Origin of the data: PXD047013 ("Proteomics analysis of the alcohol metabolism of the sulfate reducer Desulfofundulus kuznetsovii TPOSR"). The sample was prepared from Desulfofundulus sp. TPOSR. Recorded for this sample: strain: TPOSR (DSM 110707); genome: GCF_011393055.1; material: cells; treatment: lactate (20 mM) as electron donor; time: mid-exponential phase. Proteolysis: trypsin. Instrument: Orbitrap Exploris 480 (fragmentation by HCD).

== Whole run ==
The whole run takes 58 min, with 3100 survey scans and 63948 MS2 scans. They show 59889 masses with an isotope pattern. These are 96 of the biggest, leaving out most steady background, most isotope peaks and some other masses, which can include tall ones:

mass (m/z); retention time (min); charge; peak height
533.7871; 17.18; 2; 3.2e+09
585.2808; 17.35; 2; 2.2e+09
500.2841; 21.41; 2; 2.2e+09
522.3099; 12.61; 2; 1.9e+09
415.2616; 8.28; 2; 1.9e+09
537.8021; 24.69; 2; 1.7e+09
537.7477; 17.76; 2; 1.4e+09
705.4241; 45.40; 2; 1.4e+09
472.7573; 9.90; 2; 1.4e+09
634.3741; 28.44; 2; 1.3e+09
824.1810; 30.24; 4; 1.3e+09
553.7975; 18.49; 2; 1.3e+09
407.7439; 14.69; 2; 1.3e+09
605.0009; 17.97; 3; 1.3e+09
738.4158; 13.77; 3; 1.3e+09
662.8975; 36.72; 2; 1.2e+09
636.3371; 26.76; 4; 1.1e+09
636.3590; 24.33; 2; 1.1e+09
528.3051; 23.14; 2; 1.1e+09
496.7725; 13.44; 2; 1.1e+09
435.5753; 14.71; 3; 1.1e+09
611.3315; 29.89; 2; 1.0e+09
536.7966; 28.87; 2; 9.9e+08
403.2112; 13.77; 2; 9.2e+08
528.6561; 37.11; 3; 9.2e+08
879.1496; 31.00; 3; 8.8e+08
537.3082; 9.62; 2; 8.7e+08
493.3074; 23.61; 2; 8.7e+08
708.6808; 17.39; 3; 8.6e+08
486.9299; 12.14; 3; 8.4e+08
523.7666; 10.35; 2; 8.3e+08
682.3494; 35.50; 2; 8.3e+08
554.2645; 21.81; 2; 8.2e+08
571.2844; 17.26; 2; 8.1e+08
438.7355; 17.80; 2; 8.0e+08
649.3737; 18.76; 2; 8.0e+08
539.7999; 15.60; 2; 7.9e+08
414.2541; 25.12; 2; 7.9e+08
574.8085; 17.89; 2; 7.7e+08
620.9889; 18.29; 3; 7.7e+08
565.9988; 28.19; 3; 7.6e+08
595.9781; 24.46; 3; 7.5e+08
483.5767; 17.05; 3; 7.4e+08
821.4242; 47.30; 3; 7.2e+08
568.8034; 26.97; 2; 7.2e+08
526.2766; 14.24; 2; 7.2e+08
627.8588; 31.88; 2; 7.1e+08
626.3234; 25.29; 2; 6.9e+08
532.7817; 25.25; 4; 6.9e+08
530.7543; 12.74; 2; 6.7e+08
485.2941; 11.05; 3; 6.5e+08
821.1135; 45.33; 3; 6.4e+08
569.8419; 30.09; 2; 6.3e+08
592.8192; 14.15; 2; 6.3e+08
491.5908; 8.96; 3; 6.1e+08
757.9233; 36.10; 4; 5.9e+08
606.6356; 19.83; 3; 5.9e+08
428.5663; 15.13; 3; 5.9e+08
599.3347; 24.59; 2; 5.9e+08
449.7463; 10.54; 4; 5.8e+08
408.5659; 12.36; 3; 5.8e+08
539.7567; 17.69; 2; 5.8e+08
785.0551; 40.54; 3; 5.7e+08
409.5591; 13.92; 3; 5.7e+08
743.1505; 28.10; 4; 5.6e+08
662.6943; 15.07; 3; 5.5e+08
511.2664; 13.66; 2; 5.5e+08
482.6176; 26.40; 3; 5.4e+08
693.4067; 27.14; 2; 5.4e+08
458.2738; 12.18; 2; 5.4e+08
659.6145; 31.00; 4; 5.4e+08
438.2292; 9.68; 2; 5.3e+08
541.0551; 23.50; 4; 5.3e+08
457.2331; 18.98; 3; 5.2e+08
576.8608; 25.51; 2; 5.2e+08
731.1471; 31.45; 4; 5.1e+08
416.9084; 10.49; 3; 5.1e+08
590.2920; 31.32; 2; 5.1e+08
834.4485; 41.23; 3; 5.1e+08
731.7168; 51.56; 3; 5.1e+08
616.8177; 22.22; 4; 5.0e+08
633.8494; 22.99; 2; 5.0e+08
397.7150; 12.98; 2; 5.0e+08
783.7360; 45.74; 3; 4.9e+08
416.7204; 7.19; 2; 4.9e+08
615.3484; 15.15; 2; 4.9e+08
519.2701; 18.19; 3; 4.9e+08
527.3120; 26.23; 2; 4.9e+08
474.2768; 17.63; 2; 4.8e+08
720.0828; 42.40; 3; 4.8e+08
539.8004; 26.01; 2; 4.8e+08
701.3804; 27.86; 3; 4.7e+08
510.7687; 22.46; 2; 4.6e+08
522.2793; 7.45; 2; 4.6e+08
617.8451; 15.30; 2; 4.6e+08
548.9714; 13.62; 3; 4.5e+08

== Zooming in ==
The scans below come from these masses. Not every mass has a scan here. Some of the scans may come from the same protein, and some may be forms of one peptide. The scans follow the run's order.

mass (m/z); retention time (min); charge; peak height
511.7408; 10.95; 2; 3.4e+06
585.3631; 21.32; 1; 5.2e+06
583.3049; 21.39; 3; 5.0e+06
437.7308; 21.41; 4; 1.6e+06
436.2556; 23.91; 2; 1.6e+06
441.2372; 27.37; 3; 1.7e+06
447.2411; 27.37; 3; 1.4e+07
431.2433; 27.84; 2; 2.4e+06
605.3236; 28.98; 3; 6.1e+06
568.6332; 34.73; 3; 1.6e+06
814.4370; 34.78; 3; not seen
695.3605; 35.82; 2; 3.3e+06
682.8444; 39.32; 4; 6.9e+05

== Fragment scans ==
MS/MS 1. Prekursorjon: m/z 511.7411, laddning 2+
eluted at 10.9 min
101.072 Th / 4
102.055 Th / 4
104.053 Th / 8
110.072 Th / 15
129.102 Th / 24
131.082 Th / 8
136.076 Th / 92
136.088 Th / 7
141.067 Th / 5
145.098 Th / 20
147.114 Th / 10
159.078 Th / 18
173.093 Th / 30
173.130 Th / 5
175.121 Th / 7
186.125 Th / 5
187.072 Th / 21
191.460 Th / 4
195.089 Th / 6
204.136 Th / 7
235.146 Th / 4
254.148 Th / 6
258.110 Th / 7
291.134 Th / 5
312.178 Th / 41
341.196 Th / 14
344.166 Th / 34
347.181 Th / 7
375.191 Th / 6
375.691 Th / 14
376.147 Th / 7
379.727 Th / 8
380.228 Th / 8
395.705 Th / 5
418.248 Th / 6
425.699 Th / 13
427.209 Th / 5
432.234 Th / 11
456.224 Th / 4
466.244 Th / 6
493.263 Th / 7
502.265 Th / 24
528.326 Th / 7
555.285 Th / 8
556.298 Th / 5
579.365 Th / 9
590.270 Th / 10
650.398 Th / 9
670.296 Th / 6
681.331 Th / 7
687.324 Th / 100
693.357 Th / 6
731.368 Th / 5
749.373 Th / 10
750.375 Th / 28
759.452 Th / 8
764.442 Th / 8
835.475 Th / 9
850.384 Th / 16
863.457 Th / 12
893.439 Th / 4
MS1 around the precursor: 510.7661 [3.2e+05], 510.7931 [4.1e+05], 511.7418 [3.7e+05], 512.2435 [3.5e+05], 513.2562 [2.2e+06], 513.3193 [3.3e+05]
What each peak is:
y1 175.12
y2 312.18
y3 427.21
y4 590.27
y5 687.32
y5^2 344.17
y6 850.38
y6^2 425.70
b2 173.09
y5-NH3 670.30
a2 145.10
Imm-H 110.07
Imm-Y 136.08
Putative IDs:
#1 TAYPYDHR | 99%
From: Tetratricopeptide repeat-containing protein (SAMN02745219_00746, A0A1M6CSI7, Desulfofundulus thermosubterraneus)

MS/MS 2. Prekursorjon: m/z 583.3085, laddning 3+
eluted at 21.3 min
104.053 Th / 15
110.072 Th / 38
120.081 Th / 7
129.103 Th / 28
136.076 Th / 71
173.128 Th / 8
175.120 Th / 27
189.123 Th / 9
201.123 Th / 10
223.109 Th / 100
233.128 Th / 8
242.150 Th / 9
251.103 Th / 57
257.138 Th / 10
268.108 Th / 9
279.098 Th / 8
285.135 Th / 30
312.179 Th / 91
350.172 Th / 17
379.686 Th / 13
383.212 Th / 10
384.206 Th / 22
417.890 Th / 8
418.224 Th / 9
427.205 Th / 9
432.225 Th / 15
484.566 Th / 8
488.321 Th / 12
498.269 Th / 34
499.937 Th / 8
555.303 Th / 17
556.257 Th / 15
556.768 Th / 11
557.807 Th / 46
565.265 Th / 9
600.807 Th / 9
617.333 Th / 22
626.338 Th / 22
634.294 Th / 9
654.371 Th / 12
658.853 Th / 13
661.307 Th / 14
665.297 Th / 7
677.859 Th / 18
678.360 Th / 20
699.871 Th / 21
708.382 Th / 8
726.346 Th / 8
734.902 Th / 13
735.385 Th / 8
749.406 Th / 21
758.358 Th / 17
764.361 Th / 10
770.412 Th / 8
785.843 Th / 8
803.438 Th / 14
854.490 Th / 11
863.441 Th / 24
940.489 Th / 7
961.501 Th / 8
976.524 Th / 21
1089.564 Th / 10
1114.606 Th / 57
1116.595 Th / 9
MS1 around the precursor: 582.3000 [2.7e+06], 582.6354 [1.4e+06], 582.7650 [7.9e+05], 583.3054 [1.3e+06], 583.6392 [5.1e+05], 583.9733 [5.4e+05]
What each peak is:
y1 175.12
y2 312.18
y3 427.21
y4 555.30
y5 654.37
y7 854.49
y9 1114.61
y9^2 557.81
y10^2 626.34
y11^2 699.87
y12^2 749.41
y12^3 499.94
b2 251.10
b3 350.17
y10-H2O^2 617.33
a2 223.11
int. SL-CO 173.13
int. SL 201.12
int. FH 285.14
int. VFH 384.21
Imm-H 110.07
Imm-F 120.08
Imm-Y 136.08
Putative IDs:
#1 SYVFHPYSLVKDHR | 90%
From: Peptide chain release factor 2 (prfB, A0A1M6BZA1, Desulfofundulus thermosubterraneus)

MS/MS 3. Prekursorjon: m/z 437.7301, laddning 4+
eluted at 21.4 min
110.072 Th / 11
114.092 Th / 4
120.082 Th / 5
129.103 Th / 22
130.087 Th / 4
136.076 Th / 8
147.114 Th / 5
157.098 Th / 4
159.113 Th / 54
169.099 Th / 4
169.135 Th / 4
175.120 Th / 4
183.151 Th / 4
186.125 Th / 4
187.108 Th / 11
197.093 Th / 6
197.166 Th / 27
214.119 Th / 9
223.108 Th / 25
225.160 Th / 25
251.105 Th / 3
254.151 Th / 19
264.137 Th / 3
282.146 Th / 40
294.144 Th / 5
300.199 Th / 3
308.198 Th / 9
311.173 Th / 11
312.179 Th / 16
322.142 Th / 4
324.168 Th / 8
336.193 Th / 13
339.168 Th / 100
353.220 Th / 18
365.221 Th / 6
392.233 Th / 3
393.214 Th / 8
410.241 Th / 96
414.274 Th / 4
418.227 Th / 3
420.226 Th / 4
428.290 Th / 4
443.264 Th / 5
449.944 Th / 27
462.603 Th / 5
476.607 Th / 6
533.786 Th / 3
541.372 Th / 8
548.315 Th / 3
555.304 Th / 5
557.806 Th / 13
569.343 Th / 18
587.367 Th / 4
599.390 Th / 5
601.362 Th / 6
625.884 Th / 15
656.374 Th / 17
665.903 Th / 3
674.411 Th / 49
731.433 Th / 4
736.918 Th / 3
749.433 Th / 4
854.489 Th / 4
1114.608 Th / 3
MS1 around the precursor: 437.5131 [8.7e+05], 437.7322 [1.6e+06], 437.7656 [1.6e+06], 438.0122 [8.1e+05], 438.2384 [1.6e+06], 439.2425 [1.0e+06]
Same neutral mass as scan 2, at another charge and at about the same time. The peaks in common include scan 2's b2, y1, y2, y4, y7, y9 and y9^2.
What each peak is:
y1 175.12
y2 312.18
y4 555.30
y7 854.49
y9 1114.61
y9^2 557.81
b2 251.11
a2 223.11
Imm-H 110.07
Imm-F 120.08
Imm-Y 136.08
Putative IDs:
#1 SYVFHPYSLVKDHR | 90%
From: Peptide chain release factor 2 (prfB, A0A1M6BZA1, Desulfofundulus thermosubterraneus)
Another precursor seems to contribute: SKIVIIGGVAAGPK, charge 3, m/z 437.28; its peaks: y1 147.11, b4 428.29, y5 443.26, b5 541.37, y8 656.37

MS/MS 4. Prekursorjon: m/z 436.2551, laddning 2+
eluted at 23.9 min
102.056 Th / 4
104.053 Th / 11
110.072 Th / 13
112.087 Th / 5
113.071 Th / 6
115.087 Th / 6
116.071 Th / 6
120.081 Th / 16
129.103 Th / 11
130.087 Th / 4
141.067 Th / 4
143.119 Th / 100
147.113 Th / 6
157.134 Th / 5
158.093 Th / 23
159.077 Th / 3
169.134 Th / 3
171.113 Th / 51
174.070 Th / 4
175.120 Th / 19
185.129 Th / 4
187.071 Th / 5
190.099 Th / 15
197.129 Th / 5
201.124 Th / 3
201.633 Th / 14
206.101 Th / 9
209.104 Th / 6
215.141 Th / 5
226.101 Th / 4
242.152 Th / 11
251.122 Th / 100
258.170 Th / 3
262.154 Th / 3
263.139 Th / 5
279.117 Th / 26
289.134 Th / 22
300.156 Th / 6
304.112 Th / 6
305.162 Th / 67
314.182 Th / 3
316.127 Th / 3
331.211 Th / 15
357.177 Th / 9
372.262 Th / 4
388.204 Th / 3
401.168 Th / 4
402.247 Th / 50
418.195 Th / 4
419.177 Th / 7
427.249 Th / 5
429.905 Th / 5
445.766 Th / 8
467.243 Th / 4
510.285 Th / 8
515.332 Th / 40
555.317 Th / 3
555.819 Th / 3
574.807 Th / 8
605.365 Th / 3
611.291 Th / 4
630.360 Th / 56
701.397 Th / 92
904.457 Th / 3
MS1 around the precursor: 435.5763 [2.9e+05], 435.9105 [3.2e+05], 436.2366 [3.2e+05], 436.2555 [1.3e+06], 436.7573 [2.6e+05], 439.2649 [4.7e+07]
What each peak is:
y1 175.12
y3 331.21
y4 402.25
y5 515.33
y5^2 258.17
y6 630.36
y7 701.40
b2 171.11
b3 242.15
b4 357.18
y1-NH3 158.09
y3-NH3 314.18
a2 143.12
prec-H2O^2 427.25
int. LA-CO 157.13
int. AD-CO 159.08
int. LA 185.13
int. AD 187.07
int. LAD 300.16
Imm-R-NH3 112.09
Putative IDs:
#1 GLADIAGVR | 99%
From: Tetratricopeptide repeat-containing protein (SAMN02745219_00746, A0A1M6CSI7, Desulfofundulus thermosubterraneus)

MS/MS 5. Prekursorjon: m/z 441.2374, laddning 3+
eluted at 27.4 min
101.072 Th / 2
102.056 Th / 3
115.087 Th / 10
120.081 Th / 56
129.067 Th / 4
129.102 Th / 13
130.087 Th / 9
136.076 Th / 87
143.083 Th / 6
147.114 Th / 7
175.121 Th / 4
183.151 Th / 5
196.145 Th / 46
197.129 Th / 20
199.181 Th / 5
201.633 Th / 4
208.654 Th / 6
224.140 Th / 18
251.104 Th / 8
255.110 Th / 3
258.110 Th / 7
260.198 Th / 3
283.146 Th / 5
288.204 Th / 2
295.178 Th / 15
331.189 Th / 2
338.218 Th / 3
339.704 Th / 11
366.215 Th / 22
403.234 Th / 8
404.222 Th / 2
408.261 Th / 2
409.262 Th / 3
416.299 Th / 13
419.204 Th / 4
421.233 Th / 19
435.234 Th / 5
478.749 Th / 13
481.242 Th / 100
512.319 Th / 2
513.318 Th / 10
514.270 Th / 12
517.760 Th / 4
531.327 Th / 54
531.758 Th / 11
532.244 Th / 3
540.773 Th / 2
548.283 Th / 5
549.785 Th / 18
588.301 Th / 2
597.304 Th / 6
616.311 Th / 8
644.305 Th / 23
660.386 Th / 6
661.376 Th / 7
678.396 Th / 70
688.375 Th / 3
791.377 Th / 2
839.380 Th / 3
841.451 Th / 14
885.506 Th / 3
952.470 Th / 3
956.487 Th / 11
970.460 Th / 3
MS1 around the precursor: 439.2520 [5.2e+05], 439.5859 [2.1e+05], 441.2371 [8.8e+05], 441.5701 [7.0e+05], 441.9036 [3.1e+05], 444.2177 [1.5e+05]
What each peak is: none made
Putative IDs: none found

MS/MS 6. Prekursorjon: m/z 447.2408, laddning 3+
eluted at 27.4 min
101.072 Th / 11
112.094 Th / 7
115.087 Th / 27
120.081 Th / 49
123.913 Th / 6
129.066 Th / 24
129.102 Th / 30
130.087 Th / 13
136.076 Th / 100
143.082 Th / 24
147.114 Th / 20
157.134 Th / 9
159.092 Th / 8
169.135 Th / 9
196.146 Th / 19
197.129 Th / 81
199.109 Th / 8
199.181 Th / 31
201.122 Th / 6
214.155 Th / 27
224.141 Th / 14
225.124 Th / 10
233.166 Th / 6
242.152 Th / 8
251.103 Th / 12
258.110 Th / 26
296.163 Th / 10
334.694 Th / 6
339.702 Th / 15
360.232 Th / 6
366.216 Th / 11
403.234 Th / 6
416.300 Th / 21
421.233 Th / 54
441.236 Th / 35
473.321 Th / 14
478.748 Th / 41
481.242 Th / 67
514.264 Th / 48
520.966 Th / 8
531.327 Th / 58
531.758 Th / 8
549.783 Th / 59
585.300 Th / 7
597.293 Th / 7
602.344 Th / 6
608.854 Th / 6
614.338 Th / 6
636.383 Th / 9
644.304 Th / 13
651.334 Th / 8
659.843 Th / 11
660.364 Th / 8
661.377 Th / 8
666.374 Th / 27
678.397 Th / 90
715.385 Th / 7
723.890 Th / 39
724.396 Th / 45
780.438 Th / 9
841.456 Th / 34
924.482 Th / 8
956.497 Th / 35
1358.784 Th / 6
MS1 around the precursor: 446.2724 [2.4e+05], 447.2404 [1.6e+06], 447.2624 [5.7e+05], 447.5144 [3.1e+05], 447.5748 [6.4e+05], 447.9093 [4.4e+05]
What each peak is:
y1 147.11
y3 416.30
y4 531.33
y5 678.40
y5^2 339.70
y6 841.46
y6^2 421.23
y7 956.50
y7^2 478.75
y8^2 514.26
y9^2 549.78
b2 242.15
b10^2 597.29
y1-H2O 129.10
y1-NH3 130.09
y5-NH3 661.38
b2-H2O 224.14
b2-NH3 225.12
b3-NH3 296.16
b4-H2O 366.22
b5-H2O 481.24
b6-H2O 644.30
b9-H2O^2 531.76
a1 101.07
a2 214.16
prec-H2O^3 441.24
int. AA-CO 115.09
int. AA 143.08
int. AAD 258.11
Imm-F 120.08
Imm-Y 136.08
Putative IDs:
#1 QIAADYFDRLK | 99%
From: Tetratricopeptide repeat-containing protein (SAMN02745219_00746, A0A1M6CSI7, Desulfofundulus thermosubterraneus)

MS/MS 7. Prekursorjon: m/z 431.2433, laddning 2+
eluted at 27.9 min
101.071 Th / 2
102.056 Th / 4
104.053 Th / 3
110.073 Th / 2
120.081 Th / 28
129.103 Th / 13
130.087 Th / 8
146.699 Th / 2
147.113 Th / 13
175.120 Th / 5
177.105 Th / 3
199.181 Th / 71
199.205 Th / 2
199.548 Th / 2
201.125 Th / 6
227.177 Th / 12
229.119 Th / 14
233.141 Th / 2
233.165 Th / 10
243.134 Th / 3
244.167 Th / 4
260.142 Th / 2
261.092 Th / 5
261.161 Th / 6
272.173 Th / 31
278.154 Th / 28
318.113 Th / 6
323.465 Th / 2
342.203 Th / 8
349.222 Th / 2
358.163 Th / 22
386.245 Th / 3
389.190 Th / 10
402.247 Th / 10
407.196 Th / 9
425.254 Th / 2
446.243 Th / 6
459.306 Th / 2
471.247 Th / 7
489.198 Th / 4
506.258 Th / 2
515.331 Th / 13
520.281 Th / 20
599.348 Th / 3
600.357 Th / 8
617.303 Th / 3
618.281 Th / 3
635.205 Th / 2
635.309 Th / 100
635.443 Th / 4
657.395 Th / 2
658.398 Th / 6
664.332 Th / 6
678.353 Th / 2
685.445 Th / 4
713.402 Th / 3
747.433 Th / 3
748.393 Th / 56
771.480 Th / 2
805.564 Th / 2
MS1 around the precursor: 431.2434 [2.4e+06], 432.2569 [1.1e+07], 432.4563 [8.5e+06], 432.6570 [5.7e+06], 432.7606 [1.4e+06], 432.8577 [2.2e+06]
What each peak is:
y1 147.11
y2 278.15
y3 407.20
y4 520.28
y5 635.31
y6 748.39
b2 227.18
b3 342.20
y1-H2O 129.10
y1-NH3 130.09
y2-H2O 260.14
y3-H2O 389.19
y5-H2O 617.30
y5-NH3 618.28
a2 199.18
int. LD-CO 201.13
int. LD 229.12
int. LE 243.13
int. EM 261.09
int. DLE 358.16
int. LDLE 471.25
Imm-E 102.06
Imm-M 104.05
Putative IDs:
#1 LLDLEMK | 99%
From: Peptide chain release factor 2 (prfB, A0A1M6BZA1, Desulfofundulus thermosubterraneus)

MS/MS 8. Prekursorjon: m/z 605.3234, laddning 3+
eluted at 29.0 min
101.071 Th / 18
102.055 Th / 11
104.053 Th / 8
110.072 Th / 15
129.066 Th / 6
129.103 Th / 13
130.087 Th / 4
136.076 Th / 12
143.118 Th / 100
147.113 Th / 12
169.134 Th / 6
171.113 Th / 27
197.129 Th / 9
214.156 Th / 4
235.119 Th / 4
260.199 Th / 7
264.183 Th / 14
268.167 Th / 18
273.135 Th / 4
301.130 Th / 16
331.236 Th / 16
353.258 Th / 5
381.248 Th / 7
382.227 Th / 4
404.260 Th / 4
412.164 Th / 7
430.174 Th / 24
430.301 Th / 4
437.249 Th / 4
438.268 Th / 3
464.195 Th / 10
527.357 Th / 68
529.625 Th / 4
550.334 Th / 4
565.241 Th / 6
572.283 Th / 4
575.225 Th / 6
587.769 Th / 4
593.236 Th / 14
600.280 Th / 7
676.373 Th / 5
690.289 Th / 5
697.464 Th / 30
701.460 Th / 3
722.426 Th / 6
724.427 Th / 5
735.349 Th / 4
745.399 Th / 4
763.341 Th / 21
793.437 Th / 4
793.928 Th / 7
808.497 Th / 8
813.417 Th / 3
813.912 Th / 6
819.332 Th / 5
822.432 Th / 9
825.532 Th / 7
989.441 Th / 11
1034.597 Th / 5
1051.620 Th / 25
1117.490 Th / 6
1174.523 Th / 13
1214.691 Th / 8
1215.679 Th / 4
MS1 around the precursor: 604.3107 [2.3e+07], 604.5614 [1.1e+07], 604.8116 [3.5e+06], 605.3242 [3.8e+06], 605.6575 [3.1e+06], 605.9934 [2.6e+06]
What each peak is:
y1 147.11
y2 260.20
y3 331.24
y4 430.30
y5 527.36
y5^2 264.18
y7 697.46
y8 825.53
y10 1051.62
y11 1214.69
y12^2 676.37
y14^2 822.43
b2 171.11
b5 600.28
b6 763.34
b8 989.44
b9 1117.49
b10 1174.52
b10^2 587.77
y1-H2O 129.10
y1-NH3 130.09
y8-NH3 808.50
y10-NH3 1034.60
y14-H2O^2 813.42
y14-NH3^2 813.91
a2 143.12
a5 572.28
a6 735.35
int. PV-CO 169.13
int. PV 197.13
int. GLP 268.17
int. YH-CO 273.14
int. YH 301.13
int. EYH-H2O 412.16
int. EYH 430.17
int. YHY 464.20
int. EYHY 593.24
Imm-Q 101.07
Imm-E 102.06
Imm-H 110.07
Imm-Y 136.08
Putative IDs:
#1 GLEYHYPEQGLPVALK | 99%
From: Tetratricopeptide repeat-containing protein (SAMN02745219_00746, A0A1M6CSI7, Desulfofundulus thermosubterraneus)

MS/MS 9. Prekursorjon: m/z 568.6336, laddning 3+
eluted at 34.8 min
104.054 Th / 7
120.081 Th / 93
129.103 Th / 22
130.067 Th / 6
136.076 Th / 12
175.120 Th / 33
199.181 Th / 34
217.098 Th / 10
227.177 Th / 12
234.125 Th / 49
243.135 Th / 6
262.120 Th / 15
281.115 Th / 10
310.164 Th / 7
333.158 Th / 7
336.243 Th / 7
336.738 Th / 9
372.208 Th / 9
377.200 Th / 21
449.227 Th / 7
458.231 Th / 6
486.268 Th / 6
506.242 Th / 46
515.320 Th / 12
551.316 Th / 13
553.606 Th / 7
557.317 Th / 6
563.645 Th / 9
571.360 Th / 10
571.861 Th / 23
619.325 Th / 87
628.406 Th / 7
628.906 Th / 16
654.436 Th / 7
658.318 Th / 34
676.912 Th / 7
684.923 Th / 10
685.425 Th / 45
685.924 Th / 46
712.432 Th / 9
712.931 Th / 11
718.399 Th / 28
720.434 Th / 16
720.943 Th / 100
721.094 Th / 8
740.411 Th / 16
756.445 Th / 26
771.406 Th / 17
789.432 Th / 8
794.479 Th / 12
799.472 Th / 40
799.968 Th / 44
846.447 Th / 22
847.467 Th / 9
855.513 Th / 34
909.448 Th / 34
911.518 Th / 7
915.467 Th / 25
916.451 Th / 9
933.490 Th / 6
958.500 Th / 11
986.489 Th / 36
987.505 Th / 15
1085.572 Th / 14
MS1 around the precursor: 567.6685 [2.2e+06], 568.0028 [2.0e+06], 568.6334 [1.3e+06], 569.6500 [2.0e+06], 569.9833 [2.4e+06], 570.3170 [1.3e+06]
What each peak is:
y1 175.12
y3 377.20
y4 506.24
y5 619.33
y5^2 310.16
y6 718.40
y7 789.43
y8 846.45
y9 933.49
b6 658.32
b7 771.41
b9 915.47
b9^2 458.23
b10 986.49
b11 1085.57
y9-NH3 916.45
b9-H2O^2 449.23
a10 958.50
Imm-M 104.05
Putative IDs:
#1 ASRLDDLSGAVLEMAR | 99%
From: Tetratricopeptide repeat-containing protein (SAMN02745219_00746, A0A1M6CSI7, Desulfofundulus thermosubterraneus)

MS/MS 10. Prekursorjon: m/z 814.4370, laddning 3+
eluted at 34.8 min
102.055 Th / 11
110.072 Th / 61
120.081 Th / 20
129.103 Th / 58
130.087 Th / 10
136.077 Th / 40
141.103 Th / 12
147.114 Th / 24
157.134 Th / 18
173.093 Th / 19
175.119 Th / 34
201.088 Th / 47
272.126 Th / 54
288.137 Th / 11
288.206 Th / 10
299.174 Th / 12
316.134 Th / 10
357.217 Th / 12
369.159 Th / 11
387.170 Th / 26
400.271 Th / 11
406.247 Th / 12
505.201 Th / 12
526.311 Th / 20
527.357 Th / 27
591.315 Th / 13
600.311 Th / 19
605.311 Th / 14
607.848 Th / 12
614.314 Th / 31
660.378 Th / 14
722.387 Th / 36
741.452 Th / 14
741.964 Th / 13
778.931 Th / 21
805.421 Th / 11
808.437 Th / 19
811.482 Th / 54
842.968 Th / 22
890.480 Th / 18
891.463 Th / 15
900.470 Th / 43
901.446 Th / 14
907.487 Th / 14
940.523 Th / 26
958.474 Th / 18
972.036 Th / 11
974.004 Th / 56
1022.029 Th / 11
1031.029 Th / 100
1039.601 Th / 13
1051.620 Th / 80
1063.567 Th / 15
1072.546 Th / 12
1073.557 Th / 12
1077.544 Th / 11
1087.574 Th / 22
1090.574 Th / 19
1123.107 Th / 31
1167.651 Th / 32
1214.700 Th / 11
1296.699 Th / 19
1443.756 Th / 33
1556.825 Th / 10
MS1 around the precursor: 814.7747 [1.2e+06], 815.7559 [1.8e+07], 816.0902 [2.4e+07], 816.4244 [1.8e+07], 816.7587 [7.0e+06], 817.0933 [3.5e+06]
Relative to scan 8, this peptide measures about 627.34 Da heavier. Recurring here: that scan's y1, y5, y10 and y11. Shifted by that mass, divided by the ion's charge: that scan's b10^2 to 901.45 (b15^2 here).
What each peak is:
y1 147.11
y5 527.36
y10 1051.62
y10^2 526.31
y11 1214.70
y11^2 607.85
y16^2 907.49
y19^2 1063.57
b2 316.13
b3 387.17
b9 1090.57
b10^2 614.31
b15^2 901.45
y1-H2O 129.10
y1-NH3 130.09
b3-H2O 369.16
b9-H2O 1072.55
b9-NH3 1073.56
b10-H2O^2 605.31
a1 102.06
a2 288.14
prec-H2O^3 808.44
int. QGL 299.17
Imm-H 110.07
Imm-Y 136.08
Putative IDs:
#1 EWALKGLEYHYPEQGLPVALK | 90%
From: Tetratricopeptide repeat-containing protein (SAMN02745219_00746, A0A1M6CSI7, Desulfofundulus thermosubterraneus)

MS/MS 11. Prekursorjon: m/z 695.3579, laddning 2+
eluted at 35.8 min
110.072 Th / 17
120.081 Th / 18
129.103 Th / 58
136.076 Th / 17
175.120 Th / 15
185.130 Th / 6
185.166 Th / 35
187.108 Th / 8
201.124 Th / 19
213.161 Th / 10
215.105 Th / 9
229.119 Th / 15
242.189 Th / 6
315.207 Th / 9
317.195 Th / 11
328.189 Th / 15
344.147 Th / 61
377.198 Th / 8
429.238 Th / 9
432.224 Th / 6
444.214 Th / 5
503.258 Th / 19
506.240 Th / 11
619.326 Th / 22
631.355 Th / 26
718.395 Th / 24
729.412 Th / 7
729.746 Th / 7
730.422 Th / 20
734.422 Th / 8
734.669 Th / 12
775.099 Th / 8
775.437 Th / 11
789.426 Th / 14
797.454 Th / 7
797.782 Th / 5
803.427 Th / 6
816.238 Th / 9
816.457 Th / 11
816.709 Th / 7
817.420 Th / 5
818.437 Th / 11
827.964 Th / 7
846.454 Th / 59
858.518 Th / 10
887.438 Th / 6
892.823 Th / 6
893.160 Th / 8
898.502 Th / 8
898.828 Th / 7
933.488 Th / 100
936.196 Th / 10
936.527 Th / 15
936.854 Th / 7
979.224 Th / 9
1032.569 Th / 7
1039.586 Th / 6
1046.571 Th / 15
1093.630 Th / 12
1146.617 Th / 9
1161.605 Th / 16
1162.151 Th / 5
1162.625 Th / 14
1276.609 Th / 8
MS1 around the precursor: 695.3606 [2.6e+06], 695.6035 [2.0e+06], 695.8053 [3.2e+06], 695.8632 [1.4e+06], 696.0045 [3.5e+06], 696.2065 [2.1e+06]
Compared with scan 9, the neutral mass is about 314.18 Da lighter. Recurring here: scan 9's y1, y3, y4, y5, y6, y7, y8 and y9. Shifted by that mass: scan 9's b6 to 344.15 (b3 here).
What each peak is:
y1 175.12
y3 377.20
y4 506.24
y5 619.33
y6 718.40
y7 789.43
y8 846.45
y9 933.49
y10 1046.57
y11 1161.61
b2 229.12
b3 344.15
a2 201.12
int. VL-CO 185.17
int. VL 213.16
Putative IDs:
#1 LDDLSGAVLEMAR | 99%
From: Tetratricopeptide repeat-containing protein (SAMN02745219_00746, A0A1M6CSI7, Desulfofundulus thermosubterraneus)

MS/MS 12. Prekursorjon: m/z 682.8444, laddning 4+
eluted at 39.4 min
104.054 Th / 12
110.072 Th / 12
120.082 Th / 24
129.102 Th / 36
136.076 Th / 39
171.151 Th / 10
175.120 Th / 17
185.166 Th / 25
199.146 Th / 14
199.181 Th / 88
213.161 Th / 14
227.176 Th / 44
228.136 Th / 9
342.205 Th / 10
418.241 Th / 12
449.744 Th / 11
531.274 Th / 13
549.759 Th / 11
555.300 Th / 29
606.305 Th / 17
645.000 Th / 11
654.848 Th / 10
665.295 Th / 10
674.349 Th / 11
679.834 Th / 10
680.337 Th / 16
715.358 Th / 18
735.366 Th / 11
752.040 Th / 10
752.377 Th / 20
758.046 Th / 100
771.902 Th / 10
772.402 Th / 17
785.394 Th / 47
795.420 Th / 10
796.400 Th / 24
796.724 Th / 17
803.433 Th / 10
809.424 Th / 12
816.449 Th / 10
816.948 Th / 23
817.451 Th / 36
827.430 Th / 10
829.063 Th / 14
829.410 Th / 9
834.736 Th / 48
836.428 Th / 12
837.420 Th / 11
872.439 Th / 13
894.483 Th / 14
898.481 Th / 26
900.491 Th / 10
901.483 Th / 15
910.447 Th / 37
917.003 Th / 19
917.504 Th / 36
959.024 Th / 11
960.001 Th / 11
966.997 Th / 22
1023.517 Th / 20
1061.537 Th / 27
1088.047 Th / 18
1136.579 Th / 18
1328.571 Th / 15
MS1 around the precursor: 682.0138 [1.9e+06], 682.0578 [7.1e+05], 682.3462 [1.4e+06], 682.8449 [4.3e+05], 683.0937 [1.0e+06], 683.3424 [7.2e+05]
What each peak is:
y1 175.12
y4 418.24
y5 555.30
y16^2 894.48
y18^2 1023.52
y19^2 1088.05
y20^2 1136.58
y20^3 758.05
y21^3 796.40
y22^3 834.74
y23^3 872.44
b2 227.18
b3 342.21
y6-H2O 680.34
y7-NH3 752.38
y15-NH3^2 836.43
a2 199.18
Imm-H 110.07
Imm-Y 136.08
Putative IDs:
#1 LLDDPEEEVSREASLYLAE[Methyl]HATAR | 20%
#2 LLDDPEEEVSR[Methyl]EASLYLAEHATAR | 10%
#3 LLDDPEEEVSRE[Methyl]ASLYLAEHATAR | 10%
The doubt is over which residue is modified.
From: Tetratricopeptide repeat-containing protein (SAMN02745219_00746, A0A1M6CSI7, Desulfofundulus thermosubterraneus), if the peptide is right

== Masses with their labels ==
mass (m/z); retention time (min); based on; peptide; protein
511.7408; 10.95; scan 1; TAYPYDHR; Tetratricopeptide repeat-containing protein (A0A1M6CSI7)
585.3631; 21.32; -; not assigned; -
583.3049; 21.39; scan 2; SYVFHPYSLVKDHR; prfB
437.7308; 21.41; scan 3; SYVFHPYSLVKDHR; prfB
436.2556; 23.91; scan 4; GLADIAGVR; Tetratricopeptide repeat-containing protein (A0A1M6CSI7)
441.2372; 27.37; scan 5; not assigned; -
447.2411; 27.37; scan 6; QIAADYFDRLK; Tetratricopeptide repeat-containing protein (A0A1M6CSI7)
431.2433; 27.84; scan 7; LLDLEMK; prfB
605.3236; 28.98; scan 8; GLEYHYPEQGLPVALK; Tetratricopeptide repeat-containing protein (A0A1M6CSI7)
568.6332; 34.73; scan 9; ASRLDDLSGAVLEMAR; Tetratricopeptide repeat-containing protein (A0A1M6CSI7)
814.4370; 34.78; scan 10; EWALKGLEYHYPEQGLPVALK; Tetratricopeptide repeat-containing protein (A0A1M6CSI7)
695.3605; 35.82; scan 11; LDDLSGAVLEMAR; Tetratricopeptide repeat-containing protein (A0A1M6CSI7)
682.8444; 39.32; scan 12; LLDDPEEEVSREASLYLAE[Methyl]HATAR (only a guess); Tetratricopeptide repeat-containing protein (A0A1M6CSI7), if the peptide is right

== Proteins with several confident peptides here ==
- Scans 1, 4, 6, 8, 9, 10 and 11: 7 peptides of Tetratricopeptide repeat-containing protein (SAMN02745219_00746, A0A1M6CSI7, Desulfofundulus thermosubterraneus). These scans cover residues 24-44, 168-195 and 247-262 of its 812 residues. Scan 12 may belong here too.
- Scans 2, 3 and 7: 2 peptides of Peptide chain release factor 2 (prfB, A0A1M6BZA1, Desulfofundulus thermosubterraneus). These scans cover residues 255-261 and 285-298 of its 328 residues.